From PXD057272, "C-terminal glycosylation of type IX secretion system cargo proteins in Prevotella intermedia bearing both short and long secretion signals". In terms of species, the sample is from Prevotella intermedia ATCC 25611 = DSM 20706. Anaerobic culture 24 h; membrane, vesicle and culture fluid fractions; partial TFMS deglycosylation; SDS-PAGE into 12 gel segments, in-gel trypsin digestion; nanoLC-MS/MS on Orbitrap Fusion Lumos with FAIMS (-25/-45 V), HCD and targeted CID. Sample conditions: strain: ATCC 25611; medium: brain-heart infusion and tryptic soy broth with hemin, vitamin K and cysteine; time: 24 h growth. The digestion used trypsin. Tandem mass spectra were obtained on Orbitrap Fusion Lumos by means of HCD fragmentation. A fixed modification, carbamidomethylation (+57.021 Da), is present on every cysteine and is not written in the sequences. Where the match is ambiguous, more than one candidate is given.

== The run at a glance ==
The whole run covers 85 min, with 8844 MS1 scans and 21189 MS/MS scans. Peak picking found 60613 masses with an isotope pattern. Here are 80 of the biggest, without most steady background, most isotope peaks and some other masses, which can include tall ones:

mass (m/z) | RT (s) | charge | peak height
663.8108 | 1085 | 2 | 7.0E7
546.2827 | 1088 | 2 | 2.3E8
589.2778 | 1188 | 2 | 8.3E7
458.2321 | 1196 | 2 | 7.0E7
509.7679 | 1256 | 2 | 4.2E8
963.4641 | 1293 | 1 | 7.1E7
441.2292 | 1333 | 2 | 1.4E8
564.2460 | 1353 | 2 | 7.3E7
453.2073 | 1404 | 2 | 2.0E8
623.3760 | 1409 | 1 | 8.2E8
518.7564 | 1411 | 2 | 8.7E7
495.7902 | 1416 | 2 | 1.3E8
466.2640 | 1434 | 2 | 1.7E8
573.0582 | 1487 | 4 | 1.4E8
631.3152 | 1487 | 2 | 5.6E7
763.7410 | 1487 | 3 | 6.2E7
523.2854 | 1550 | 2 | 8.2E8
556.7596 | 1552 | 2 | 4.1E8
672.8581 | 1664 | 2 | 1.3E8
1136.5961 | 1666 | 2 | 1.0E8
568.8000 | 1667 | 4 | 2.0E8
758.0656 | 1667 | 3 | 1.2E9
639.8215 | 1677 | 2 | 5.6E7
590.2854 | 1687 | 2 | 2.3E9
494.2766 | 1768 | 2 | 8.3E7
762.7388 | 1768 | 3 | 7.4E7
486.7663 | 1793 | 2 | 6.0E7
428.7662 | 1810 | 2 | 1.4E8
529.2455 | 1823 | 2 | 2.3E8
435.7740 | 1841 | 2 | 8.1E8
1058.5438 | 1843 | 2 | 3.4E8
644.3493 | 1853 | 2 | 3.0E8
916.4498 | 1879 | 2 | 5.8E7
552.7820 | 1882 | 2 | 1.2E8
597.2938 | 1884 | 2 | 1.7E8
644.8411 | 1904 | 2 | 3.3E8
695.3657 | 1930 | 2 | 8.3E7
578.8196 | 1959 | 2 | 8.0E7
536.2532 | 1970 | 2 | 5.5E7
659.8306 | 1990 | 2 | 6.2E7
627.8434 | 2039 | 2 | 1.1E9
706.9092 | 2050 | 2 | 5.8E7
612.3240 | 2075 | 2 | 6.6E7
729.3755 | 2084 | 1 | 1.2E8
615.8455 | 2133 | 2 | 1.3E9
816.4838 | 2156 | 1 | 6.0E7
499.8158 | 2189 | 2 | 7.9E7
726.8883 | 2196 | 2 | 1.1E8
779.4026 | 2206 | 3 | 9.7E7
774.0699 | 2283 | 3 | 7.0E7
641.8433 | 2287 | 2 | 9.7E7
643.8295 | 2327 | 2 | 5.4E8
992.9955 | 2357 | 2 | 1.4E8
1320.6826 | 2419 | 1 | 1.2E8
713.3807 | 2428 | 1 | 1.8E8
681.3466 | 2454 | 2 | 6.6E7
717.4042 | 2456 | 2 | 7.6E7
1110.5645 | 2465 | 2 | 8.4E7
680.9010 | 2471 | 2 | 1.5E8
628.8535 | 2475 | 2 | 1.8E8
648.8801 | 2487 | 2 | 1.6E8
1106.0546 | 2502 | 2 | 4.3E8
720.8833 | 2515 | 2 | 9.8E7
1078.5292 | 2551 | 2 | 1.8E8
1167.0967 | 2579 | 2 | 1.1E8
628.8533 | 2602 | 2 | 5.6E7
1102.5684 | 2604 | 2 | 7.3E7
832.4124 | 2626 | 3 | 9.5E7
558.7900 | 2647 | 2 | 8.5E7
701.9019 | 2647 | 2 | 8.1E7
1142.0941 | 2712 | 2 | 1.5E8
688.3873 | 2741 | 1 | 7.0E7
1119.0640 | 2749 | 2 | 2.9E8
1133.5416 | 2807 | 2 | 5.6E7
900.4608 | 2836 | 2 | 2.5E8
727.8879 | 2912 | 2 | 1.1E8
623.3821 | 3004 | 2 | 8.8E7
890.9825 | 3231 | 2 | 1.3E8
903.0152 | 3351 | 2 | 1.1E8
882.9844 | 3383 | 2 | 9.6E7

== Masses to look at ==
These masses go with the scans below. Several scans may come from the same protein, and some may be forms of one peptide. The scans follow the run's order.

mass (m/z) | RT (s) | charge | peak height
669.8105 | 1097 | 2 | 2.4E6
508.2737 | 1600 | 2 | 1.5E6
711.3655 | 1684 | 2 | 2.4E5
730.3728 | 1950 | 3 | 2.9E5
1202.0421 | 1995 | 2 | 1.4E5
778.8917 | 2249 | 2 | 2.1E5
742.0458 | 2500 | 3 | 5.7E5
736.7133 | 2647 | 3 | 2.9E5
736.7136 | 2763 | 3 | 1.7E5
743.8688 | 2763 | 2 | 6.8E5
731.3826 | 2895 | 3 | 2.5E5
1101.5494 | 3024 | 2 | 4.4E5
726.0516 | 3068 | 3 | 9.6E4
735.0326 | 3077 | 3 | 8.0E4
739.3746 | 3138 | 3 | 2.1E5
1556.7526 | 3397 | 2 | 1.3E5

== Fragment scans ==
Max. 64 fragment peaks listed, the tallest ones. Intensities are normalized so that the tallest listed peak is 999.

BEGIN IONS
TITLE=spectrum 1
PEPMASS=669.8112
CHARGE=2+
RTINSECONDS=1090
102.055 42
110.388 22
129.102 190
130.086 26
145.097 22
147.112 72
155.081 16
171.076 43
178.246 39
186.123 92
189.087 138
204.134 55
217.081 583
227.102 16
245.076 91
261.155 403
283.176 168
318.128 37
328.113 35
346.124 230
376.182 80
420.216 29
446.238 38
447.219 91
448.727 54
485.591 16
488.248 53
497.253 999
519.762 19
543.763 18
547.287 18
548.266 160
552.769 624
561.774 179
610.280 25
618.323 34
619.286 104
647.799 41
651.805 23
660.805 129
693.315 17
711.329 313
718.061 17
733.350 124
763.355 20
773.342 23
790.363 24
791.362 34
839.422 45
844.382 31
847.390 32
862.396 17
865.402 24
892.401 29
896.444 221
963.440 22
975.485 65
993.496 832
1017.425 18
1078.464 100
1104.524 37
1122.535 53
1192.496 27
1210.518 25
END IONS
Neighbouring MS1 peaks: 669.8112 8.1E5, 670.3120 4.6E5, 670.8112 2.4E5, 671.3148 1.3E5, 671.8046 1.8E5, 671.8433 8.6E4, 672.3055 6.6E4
Leading candidate: (pyro)-QVPAEEGAPTDNK
Certainty: 0.85
Next best: anything else (prob. 0.15)
From: UPF0597 protein CLI71_04110 (CLI71_04110, A0A2A6EGP1)
Fragment ions:
147.11: y1
261.16: y2
376.18: y3
862.40: b9
963.44: b10
1078.46: b11
129.10: y1-H2O
130.09: y1-NH3
844.38: b9-H2O
660.81: parent-H2O 2+
102.06: imm E

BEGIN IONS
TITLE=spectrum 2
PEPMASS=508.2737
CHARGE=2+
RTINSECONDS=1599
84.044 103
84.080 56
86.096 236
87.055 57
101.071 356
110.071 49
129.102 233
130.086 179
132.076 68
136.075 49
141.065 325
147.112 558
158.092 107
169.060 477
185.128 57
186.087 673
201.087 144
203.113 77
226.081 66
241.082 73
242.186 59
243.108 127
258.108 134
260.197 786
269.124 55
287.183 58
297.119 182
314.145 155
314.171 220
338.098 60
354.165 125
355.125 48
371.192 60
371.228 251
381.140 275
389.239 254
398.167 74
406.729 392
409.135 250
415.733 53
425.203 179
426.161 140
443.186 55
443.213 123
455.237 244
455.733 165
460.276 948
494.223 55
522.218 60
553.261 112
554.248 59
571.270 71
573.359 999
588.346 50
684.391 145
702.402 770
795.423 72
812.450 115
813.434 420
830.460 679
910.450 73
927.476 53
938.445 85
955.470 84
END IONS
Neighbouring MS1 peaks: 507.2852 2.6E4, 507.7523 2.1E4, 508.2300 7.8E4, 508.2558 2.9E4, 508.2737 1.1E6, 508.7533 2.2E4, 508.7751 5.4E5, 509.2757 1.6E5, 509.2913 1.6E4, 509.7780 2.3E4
Leading candidate: ANQELAEIK
Certainty: 0.99
From: N5-carboxyaminoimidazole ribonucleotide mutase (purE, A0A2M8TVV9)
Fragment ions:
147.11: y1
260.20: y2
389.24: y3
460.28: y4
573.36: y5
287.18: y5 2+
702.40: y6
830.46: y7
415.73: y7 2+
186.09: b2
314.15: b3
443.19: b4
129.10: y1-H2O
130.09: y1-NH3
242.19: y2-H2O
371.23: y3-H2O
684.39: y6-H2O
812.45: y7-H2O
813.43: y7-NH3
406.73: y7-H2O 2+
927.48: y8-NH3
169.06: b2-NH3
297.12: b3-NH3
426.16: b4-NH3
158.09: a2
185.13: internal-LA
201.09: internal-AE
243.11: internal-NQ
258.11: internal-QE
314.17: internal-ELA
371.19: internal-QEL
443.21: internal-ELAE
84.04: imm E-H2O
84.08: imm K-NH3
86.10: imm L/I
87.06: imm N
101.07: imm Q

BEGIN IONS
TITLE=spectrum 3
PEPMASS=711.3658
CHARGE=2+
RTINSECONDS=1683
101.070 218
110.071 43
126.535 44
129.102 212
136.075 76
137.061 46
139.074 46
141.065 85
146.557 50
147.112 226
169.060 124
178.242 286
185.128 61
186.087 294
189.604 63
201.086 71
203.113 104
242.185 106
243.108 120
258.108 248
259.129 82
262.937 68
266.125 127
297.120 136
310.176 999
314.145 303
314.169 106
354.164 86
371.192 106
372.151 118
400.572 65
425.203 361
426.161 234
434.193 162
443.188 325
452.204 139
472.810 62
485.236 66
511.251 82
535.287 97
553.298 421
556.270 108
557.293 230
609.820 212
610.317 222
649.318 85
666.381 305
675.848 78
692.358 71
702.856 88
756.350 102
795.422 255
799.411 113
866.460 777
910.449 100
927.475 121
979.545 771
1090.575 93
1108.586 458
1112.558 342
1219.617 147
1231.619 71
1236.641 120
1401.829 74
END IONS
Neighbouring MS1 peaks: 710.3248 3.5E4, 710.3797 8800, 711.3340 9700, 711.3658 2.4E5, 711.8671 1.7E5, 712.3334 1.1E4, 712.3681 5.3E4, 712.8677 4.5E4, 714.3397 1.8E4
Relative to scan 2, this peptide measures about 406.18 Da heavier. The peaks in common include scan 2's b2, b3, b4 and y1. Shifted by that mass: that scan's y2 to 666.38 (y5 here), y3 to 795.42 (y6 here), y4 to 866.46 (y7 here), y5 to 979.55 (y8 here), y6 to 1108.59 (y9 here).
Leading candidate: ANQELAEIKDYK
Certainty: 0.99
From: N5-carboxyaminoimidazole ribonucleotide mutase (purE, A0A2M8TVV9)
Fragment ions:
147.11: y1
310.18: y2
425.20: y3
553.30: y4
666.38: y5
795.42: y6
866.46: y7
979.55: y8
1108.59: y9
1236.64: y10
675.85: y11 2+
186.09: b2
314.15: b3
443.19: b4
556.27: b5
756.35: b7
1112.56: b10
129.10: y1-H2O
535.29: y4-H2O
1090.58: y9-H2O
1219.62: y10-NH3
609.82: y10-H2O 2+
610.32: y10-NH3 2+
169.06: b2-NH3
297.12: b3-NH3
426.16: b4-NH3
702.86: parent-NH3 2+
185.13: internal-LA
201.09: internal-AE
242.19: internal-IK
243.11: internal-NQ
258.11: internal-QE
314.17: internal-ELA
371.19: internal-QEL
372.15: internal-NQE
485.24: internal-NQEL
101.07: imm Q
136.08: imm Y

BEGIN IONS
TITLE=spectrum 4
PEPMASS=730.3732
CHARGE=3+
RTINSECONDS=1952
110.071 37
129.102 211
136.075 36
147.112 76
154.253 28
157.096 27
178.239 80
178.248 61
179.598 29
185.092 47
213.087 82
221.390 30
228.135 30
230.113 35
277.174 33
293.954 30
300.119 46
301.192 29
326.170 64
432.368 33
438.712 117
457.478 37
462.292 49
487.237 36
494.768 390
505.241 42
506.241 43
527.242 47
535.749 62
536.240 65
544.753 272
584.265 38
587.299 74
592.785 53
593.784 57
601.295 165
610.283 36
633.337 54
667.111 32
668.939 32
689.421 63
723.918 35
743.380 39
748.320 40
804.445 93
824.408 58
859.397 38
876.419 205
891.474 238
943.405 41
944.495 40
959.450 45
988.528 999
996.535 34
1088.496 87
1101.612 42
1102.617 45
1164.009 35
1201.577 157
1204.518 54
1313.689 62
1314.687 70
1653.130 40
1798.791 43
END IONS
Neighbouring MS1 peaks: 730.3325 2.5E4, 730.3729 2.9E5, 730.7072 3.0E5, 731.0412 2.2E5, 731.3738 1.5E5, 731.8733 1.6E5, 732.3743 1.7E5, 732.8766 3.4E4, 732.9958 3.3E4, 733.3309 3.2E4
Leading candidate: KNDFKQDPDIPSDVQTTLK
Certainty: 0.99
From: Nuclease (nucD, A0A140JTF3)
Fragment ions:
147.11: y1
462.29: y4
689.42: y6
804.45: y7
891.47: y8
988.53: y9
494.77: y9 2+
1101.61: y10
1313.69: y12
505.24: b4
633.34: b5
876.42: b7
438.71: b7 2+
487.24: b8 2+
1088.50: b9
544.75: b9 2+
1201.58: b10
601.30: b10 2+
129.10: y1-H2O
743.38: b6-H2O
859.40: b7-NH3
535.75: b9-H2O 2+
536.24: b9-NH3 2+
592.79: b10-NH3 2+
157.10: internal-PS-CO
185.09: internal-PS
213.09: internal-DP
228.14: internal-VQ
230.11: internal-QT
300.12: internal-PSD
326.17: internal-PDI
527.24: internal-PSDVQ
1102.62: y10 isotope
1314.69: y12 isotope

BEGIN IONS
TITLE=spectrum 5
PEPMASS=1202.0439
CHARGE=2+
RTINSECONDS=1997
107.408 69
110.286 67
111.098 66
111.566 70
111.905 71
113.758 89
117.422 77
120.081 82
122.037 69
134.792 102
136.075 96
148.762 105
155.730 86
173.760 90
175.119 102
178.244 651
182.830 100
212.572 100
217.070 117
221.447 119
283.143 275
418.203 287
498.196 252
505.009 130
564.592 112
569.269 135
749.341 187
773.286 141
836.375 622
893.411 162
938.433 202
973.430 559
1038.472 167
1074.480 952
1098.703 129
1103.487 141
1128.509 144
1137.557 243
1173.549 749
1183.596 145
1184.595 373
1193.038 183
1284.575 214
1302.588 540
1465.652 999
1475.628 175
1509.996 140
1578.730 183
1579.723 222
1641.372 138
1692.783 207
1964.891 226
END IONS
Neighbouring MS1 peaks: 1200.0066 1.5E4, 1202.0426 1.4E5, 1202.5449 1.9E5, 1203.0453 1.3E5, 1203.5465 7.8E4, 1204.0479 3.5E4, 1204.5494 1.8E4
Leading candidate: FYQGTNNIYEVTHSTTEGGER
Certainty: 0.99
From: Nuclease (nucD, A0A140JTF3)
Fragment ions:
175.12: y1
418.20: y4
749.34: y7
836.38: y8
973.43: y9
1074.48: y10
1173.55: y11
1302.59: y12
1465.65: y13
1578.73: y14
1692.78: y15
1964.89: y18
1128.51: y20 2+
938.43: b8
1284.58: y12-H2O
1038.47: y19-NH3 2+
283.14: a2
1193.04: parent-H2O 2+
120.08: imm F
136.08: imm Y
1579.72: y14 isotope

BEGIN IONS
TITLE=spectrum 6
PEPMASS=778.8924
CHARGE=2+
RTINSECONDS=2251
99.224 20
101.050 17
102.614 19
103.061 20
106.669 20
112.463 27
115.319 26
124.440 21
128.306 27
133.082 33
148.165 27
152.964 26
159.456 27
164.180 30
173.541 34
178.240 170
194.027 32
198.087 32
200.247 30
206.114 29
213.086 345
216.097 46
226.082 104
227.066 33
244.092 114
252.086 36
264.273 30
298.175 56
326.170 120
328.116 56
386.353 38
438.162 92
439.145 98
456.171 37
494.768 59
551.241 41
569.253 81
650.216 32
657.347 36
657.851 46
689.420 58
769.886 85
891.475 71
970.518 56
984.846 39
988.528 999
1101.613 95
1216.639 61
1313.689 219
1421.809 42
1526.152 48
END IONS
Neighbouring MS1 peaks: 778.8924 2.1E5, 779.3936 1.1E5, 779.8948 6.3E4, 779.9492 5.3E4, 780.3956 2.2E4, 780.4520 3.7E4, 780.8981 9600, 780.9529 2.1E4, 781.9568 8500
Against scan 4, the neutral mass is about 632.33 Da lighter. Recurring here: scan 4's y6, y8, y9, y9 2+, y10 and y12. Moved by the same mass: that scan's b7 to 244.09 (b2 here), b9 to 456.17 (b4 here), b10 to 569.25 (b5 here).
Leading candidate: QDPDIPSDVQTTLK
Certainty: 0.90
From: Nuclease (nucD, A0A140JTF3)
Fragment ions:
689.42: y6
891.48: y8
988.53: y9
494.77: y9 2+
1101.61: y10
1216.64: y11
1313.69: y12
657.35: y12 2+
244.09: b2
456.17: b4
569.25: b5
970.52: y9-H2O
226.08: b2-H2O
227.07: b2-NH3
438.16: b4-H2O
439.15: b4-NH3
551.24: b5-H2O
216.10: a2
769.89: parent-H2O 2+
213.09: internal-DP
298.18: internal-IPS
326.17: internal-PDI
328.12: internal-DPD
657.85: y12 2+ isotope

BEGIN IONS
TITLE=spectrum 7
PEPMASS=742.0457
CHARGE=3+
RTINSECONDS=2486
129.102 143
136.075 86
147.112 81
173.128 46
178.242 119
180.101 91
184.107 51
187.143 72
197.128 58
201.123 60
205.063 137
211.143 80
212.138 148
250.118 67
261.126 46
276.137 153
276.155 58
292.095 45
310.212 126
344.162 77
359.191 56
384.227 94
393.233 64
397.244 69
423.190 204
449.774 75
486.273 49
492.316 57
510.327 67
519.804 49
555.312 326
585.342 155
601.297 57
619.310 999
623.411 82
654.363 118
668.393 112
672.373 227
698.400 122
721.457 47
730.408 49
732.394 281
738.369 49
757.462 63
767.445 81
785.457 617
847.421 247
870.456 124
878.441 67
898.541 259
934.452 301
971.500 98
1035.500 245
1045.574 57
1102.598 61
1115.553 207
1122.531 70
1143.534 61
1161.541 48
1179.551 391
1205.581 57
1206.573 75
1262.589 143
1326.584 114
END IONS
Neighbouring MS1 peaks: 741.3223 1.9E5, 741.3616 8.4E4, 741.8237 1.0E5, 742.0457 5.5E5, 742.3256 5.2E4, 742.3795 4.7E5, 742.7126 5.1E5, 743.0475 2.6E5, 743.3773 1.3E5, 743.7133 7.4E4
Leading candidate: M(diox)KPLVSIIMGSTSDLPVM(ox)EK
Certainty: 0.40
Next best: MKPLVSIIM(diox)GSTSDLPVM(ox)EK (prob. 0.35); anything else (prob. 0.25)
From: N5-carboxyaminoimidazole ribonucleotide mutase (purE, A0A2M8TVV9), if the peptide is right
Fragment ions for the first candidate:
147.11: y1
276.16: y2
423.19: y3
619.31: y5
732.39: y6
847.42: y7
934.45: y8
1035.50: y9
1122.53: y10
1179.55: y11
1045.57: b9
1102.60: b10
129.10: y1-H2O
359.19: y3-CH4SO
555.31: y5-CH4SO
601.30: y5-H2O
668.39: y6-CH4SO
870.46: y8-CH4SO
971.50: y9-CH4SO
1115.55: y11-CH4SO
1161.54: y11-H2O
310.21: internal-PLV
344.16: internal-PVM(ox)
397.24: internal-PLVS
510.33: internal-PLVSI
623.41: internal-PLVSII

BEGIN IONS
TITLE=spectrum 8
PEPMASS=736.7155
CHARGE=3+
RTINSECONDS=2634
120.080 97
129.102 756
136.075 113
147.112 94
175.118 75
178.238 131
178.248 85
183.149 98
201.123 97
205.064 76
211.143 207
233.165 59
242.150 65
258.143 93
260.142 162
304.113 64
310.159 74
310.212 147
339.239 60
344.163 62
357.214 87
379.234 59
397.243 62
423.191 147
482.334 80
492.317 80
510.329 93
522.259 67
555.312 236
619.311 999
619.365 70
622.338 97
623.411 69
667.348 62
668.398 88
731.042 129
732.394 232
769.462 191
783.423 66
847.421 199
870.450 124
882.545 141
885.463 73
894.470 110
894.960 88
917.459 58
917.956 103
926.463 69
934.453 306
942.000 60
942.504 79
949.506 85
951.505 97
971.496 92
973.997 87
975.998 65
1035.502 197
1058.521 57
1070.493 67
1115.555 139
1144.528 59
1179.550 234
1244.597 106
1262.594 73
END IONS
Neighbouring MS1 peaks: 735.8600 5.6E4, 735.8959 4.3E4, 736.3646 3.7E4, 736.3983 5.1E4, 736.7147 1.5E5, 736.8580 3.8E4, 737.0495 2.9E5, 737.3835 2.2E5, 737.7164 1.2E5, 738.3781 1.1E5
Leading candidate: MKPLVSIIM(ox)GSTSDLPVM(ox)EK
Certainty: 0.99
From: N5-carboxyaminoimidazole ribonucleotide mutase (purE, A0A2M8TVV9)
Fragment ions:
147.11: y1
423.19: y3
522.26: y4
619.31: y5
310.16: y5 2+
732.39: y6
847.42: y7
934.45: y8
1035.50: y9
1179.55: y11
260.14: b2
769.46: b7
882.55: b8
129.10: y1-H2O
258.14: y2-H2O
555.31: y5-CH4SO
668.40: y6-CH4SO
783.42: y7-CH4SO
870.45: y8-CH4SO
971.50: y9-CH4SO
1115.56: y11-CH4SO
1262.59: y12-CH4SO
917.96: y17-NH3 2+
731.04: parent-NH3 3+
183.15: internal-PL-CO
201.12: internal-SI
205.06: internal-M(ox)G
211.14: internal-PL
304.11: internal-TSD
310.21: internal-PLV
339.24: internal-KPL
344.16: internal-PVM(ox)
397.24: internal-PLVS
510.33: internal-PLVSI
623.41: internal-PLVSII

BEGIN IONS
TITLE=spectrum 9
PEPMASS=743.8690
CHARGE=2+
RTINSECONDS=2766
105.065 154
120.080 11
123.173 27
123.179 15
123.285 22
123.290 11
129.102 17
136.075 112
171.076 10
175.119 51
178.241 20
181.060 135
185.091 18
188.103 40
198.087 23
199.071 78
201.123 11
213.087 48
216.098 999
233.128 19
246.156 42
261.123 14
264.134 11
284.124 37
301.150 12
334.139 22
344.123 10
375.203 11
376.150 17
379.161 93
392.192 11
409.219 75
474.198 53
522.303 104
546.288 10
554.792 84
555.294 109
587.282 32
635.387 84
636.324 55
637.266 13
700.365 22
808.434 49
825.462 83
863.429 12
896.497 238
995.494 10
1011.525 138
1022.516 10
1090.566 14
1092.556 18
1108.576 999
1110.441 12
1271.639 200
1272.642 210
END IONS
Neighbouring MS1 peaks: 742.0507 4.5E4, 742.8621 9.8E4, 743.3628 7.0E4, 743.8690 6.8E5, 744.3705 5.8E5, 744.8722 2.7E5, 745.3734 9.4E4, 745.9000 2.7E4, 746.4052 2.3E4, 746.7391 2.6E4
Leading candidate: no peptide assigned

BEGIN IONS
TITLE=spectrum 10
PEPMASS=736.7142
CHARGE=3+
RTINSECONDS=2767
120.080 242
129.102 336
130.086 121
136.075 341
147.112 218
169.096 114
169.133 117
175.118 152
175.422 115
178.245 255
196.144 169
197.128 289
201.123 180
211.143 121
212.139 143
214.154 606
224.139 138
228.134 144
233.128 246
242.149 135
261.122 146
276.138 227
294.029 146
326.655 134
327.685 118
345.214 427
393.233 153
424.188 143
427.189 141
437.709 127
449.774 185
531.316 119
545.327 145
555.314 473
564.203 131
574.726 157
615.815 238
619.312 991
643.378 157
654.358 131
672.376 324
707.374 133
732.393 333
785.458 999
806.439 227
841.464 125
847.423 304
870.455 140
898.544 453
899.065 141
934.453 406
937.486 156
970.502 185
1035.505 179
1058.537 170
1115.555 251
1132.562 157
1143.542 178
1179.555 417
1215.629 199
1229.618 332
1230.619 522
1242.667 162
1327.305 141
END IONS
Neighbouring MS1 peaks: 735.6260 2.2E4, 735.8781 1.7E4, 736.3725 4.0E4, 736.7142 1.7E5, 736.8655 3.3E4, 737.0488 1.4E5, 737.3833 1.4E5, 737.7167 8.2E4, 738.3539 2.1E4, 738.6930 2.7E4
The same precursor as scan 8, but 2 min later. A modification may sit on another residue here, which would move the fragments between the two sites. The peaks in common include that scan's y1, y5, y6, y7, y8, y9 and y11.
Leading candidate: M(ox)KPLVSIIMGSTSDLPVM(ox)EK
Certainty: 0.99
From: N5-carboxyaminoimidazole ribonucleotide mutase (purE, A0A2M8TVV9)
Fragment ions:
147.11: y1
619.31: y5
732.39: y6
847.42: y7
934.45: y8
1035.51: y9
1179.56: y11
276.14: b2
672.38: b6
785.46: b7
393.23: b7 2+
898.54: b8
449.77: b8 2+
129.10: y1-H2O
130.09: y1-NH3
555.31: y5-CH4SO
870.46: y8-CH4SO
1058.54: y10-CH4SO
1115.56: y11-CH4SO
212.14: b2-CH4SO
654.36: b6-H2O
327.69: b6-H2O 2+

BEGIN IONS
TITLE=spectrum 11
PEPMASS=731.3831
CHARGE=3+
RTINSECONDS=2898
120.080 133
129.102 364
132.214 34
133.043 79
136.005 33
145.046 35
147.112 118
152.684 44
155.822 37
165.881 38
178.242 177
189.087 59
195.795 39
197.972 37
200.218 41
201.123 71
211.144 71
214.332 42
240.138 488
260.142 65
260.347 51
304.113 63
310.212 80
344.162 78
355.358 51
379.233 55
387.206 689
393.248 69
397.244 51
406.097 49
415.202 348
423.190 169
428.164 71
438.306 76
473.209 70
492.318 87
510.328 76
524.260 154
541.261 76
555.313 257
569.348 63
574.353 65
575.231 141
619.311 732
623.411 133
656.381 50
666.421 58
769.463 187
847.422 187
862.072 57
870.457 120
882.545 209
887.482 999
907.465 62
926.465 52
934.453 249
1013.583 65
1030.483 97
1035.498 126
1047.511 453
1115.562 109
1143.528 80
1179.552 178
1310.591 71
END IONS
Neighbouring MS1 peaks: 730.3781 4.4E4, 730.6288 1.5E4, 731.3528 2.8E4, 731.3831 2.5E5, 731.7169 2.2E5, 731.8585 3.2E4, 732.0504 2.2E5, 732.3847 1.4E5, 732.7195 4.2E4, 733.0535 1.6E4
Relative to scan 10, this peptide measures about 15.99 Da lighter. Shared peaks include that scan's y1, y5, y7, y8, y9 and y11. Moved by the same mass: scan 10's b2 to 260.14, b6 to 656.38, b7 to 769.46, b8 to 882.55.
Leading candidate: MKPLVSIIMGSTSDLPVM(ox)EK
Certainty: 0.99
From: N5-carboxyaminoimidazole ribonucleotide mutase (purE, A0A2M8TVV9)
Fragment ions:
147.11: y1
423.19: y3
619.31: y5
847.42: y7
934.45: y8
1035.50: y9
1179.55: y11
1310.59: y12
260.14: b2
569.35: b5
656.38: b6
769.46: b7
882.55: b8
1013.58: b9
129.10: y1-H2O
555.31: y5-CH4SO
870.46: y8-CH4SO
1115.56: y11-CH4SO
304.11: internal-TSD
310.21: internal-PLV
344.16: internal-PVM(ox)
397.24: internal-PLVS
438.31: internal-KPLV
473.21: internal-PVM(ox)E
510.33: internal-PLVSI
623.41: internal-PLVSII

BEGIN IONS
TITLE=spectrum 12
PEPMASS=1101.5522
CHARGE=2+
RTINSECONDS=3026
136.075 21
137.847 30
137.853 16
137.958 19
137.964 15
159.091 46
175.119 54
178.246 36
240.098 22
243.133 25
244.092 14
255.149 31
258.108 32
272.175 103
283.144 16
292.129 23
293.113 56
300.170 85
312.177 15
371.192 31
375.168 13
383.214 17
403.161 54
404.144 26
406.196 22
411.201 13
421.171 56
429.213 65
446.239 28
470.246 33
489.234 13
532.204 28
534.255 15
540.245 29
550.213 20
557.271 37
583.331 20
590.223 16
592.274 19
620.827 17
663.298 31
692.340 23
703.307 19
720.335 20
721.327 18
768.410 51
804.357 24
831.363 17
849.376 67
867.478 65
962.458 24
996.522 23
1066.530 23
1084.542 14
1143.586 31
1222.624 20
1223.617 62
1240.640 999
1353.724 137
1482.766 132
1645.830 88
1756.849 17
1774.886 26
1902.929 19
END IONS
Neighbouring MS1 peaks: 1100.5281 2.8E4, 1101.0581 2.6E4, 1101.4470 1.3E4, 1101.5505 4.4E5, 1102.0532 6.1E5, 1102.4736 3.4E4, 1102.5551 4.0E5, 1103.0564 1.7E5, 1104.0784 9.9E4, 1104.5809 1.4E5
Leading candidate: WLEQYEIPFEVNALSAHR
Certainty: 0.99
From: N5-carboxyaminoimidazole ribonucleotide mutase (purE, A0A2M8TVV9)
Fragment ions:
175.12: y1
312.18: y2
383.21: y3
470.25: y4
583.33: y5
768.41: y7
867.48: y8
996.52: y9
1143.59: y10
1240.64: y11
620.83: y11 2+
1353.72: y12
1482.77: y13
1645.83: y14
1902.93: y16
300.17: b2
429.21: b3
557.27: b4
720.34: b5
849.38: b6
962.46: b7
1222.62: y11-H2O
1223.62: y11-NH3
1756.85: y15-NH3
411.20: b3-H2O
540.25: b4-NH3
703.31: b5-NH3
831.36: b6-H2O
272.18: a2
692.34: a5
240.10: internal-EQ-H2O
243.13: internal-LE
258.11: internal-EQ
292.13: internal-QY
293.11: internal-YE
371.19: internal-LEQ
403.16: internal-EQY-H2O
406.20: internal-YEI
421.17: internal-EQY
534.26: internal-LEQY
550.21: internal-EQYE
136.08: imm Y
159.09: imm W

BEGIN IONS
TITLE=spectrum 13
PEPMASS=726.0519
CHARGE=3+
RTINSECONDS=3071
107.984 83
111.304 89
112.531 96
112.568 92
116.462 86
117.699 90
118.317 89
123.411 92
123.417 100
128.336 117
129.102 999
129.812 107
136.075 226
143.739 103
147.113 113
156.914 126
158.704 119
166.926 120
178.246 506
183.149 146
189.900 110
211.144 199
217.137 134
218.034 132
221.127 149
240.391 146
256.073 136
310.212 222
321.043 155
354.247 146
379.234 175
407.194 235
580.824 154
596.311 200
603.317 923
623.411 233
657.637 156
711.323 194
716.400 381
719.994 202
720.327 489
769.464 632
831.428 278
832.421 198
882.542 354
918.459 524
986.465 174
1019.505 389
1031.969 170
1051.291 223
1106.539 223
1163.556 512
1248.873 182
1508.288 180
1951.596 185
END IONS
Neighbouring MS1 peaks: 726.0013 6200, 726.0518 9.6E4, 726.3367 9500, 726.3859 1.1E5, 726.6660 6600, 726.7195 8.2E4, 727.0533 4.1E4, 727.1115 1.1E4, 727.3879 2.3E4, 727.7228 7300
Against scan 11, the neutral mass is about 15.99 Da lighter. Recurring here: scan 11's b7, b8 and y1. Moved by the same mass: that scan's y3 to 407.19, y5 to 603.32, y7 to 831.43, y8 to 918.46, y9 to 1019.51.
Leading candidate: MKPLVSIIMGSTSDLPVMEK
Certainty: 0.99
From: N5-carboxyaminoimidazole ribonucleotide mutase (purE, A0A2M8TVV9)
Fragment ions:
147.11: y1
407.19: y3
603.32: y5
716.40: y6
831.43: y7
918.46: y8
1019.51: y9
1106.54: y10
1163.56: y11
769.46: b7
882.54: b8
129.10: y1-H2O
310.21: internal-PLV
623.41: internal-PLVSII

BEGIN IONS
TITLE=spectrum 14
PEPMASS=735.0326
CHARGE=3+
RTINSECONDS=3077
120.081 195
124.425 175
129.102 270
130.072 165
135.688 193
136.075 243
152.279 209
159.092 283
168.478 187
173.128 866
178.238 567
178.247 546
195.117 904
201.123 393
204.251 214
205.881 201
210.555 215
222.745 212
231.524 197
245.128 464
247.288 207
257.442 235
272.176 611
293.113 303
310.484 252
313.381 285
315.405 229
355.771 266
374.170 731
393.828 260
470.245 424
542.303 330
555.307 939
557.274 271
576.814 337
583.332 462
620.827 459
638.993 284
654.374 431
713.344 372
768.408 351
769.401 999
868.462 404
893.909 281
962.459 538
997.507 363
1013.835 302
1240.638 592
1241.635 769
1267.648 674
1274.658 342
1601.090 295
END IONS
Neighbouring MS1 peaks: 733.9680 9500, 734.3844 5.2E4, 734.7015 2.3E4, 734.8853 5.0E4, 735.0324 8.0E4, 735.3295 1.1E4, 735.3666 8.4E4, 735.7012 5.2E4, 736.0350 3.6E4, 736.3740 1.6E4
Relative to scan 12, the neutral mass is about 0.99 Da heavier. The peaks in common include scan 12's b4, b7, y4 and y5. Moved by the same mass: scan 12's y7 to 769.40, y8 to 868.46, y9 to 997.51, y11 to 1241.64.
Leading candidate: WLEQYEIPFEVN(deam)ALSAHR
Certainty: 0.85
Next best: anything else (prob. 0.15)
From: N5-carboxyaminoimidazole ribonucleotide mutase (purE, A0A2M8TVV9)
Fragment ions:
470.25: y4
583.33: y5
654.37: y6
769.40: y7
868.46: y8
997.51: y9
1241.64: y11
557.27: b4
962.46: b7
272.18: a2
374.17: internal-PFE
120.08: imm F
136.08: imm Y
159.09: imm W

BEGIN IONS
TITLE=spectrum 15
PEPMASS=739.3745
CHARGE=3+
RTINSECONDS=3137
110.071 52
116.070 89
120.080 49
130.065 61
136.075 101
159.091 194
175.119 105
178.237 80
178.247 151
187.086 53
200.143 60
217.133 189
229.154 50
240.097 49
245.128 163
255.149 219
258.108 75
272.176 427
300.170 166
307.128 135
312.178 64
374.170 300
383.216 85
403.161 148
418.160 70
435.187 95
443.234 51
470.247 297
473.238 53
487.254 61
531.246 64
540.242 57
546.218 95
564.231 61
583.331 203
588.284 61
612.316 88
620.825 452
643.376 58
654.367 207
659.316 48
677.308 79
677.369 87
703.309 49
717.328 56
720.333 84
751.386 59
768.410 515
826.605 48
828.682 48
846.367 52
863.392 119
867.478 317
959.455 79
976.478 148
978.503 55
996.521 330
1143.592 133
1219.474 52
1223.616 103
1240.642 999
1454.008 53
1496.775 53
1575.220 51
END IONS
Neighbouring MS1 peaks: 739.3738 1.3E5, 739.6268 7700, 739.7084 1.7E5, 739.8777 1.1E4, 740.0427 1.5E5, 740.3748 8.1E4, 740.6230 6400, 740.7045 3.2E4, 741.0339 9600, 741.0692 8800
Against scan 12, this peptide measures about 14.01 Da heavier. The peaks in common include scan 12's y4, y5, y7, y8, y9, y10, y11 and y11 2+. Shifted by that mass: that scan's b6 to 863.39, b7 to 976.48, y13 to 1496.78.
Leading candidate: WLEQYE(me)IPFEVNALSAHR
Certainty: 0.85
Next best: anything else (prob. 0.15)
From: N5-carboxyaminoimidazole ribonucleotide mutase (purE, A0A2M8TVV9)
Fragment ions:
175.12: y1
312.18: y2
383.22: y3
470.25: y4
583.33: y5
654.37: y6
768.41: y7
867.48: y8
996.52: y9
1143.59: y10
1240.64: y11
620.83: y11 2+
677.37: y12 2+
1496.78: y13
300.17: b2
720.33: b5
863.39: b6
976.48: b7
751.39: y7-NH3
978.50: y9-H2O
1223.62: y11-NH3
612.32: y11-NH3 2+
540.24: b4-NH3
703.31: b5-NH3
846.37: b6-NH3
959.46: b7-NH3
272.18: a2
217.13: internal-PF-CO
240.10: internal-EQ-H2O
245.13: internal-PF
258.11: internal-EQ
307.13: internal-YE(me)
374.17: internal-PFE
435.19: internal-QYE(me)
473.24: internal-PFEV
487.25: internal-IPFE
564.23: internal-EQYE(me)
110.07: imm H
120.08: imm F
136.08: imm Y
159.09: imm W

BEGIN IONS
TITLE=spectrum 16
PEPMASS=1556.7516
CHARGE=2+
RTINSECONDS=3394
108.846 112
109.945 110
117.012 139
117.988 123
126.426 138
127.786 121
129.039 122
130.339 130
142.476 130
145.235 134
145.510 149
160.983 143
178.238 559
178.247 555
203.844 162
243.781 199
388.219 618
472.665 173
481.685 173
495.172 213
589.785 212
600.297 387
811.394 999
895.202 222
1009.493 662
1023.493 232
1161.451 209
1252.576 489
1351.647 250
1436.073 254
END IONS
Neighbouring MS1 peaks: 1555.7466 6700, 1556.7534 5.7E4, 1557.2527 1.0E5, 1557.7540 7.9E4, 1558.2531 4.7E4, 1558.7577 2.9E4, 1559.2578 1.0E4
Leading candidate: VSEDYLFSQITTYTLVNEPTPNPDPSGK
Certainty: 0.60
Next best: anything else (prob. 0.40)
From: Nuclease (nucD, A0A140JTF3), if the peptide is right
Fragment ions:
388.22: y4
600.30: y6
811.39: y8
1009.49: y10
1252.58: y12
1351.65: y13
495.17: internal-SEDY

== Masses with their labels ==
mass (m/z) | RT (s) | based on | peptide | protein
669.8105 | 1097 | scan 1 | (pyro)-QVPAEEGAPTDNK | UPF0597 protein CLI71_04110 (A0A2A6EGP1)
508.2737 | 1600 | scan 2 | ANQELAEIK | purE
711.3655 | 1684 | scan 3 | ANQELAEIKDYK | purE
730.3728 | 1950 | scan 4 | KNDFKQDPDIPSDVQTTLK | nucD
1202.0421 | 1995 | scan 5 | FYQGTNNIYEVTHSTTEGGER | nucD
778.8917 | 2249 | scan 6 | QDPDIPSDVQTTLK | nucD
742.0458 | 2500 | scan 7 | M(diox)KPLVSIIMGSTSDLPVM(ox)EK (only a guess) | purE, if the peptide is right
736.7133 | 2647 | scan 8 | MKPLVSIIM(ox)GSTSDLPVM(ox)EK | purE
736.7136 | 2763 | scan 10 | M(ox)KPLVSIIMGSTSDLPVM(ox)EK | purE
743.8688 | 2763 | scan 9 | no label | -
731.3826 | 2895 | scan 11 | MKPLVSIIMGSTSDLPVM(ox)EK | purE
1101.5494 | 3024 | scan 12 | WLEQYEIPFEVNALSAHR | purE
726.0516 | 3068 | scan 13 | MKPLVSIIMGSTSDLPVMEK | purE
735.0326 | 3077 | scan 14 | WLEQYEIPFEVN(deam)ALSAHR | purE
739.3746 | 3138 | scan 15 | WLEQYE(me)IPFEVNALSAHR | purE
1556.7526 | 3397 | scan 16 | VSEDYLFSQITTYTLVNEPTPNPDPSGK (uncertain) | nucD, if the peptide is right

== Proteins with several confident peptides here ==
- Scans 2, 3, 8, 10, 11, 12, 13, 14 and 15: 4 peptides of N5-carboxyaminoimidazole ribonucleotide mutase (purE, A0A2M8TVV9). These scans cover residues 1-20, 24-41 and 154-165 of its 168 residues. Scan 7 may belong here too.
- Scans 4, 5 and 6: 3 peptides of Nuclease (nucD, A0A140JTF3). These scans cover residues 115-135 and 169-187 of its 361 residues. Scan 16 may belong here too.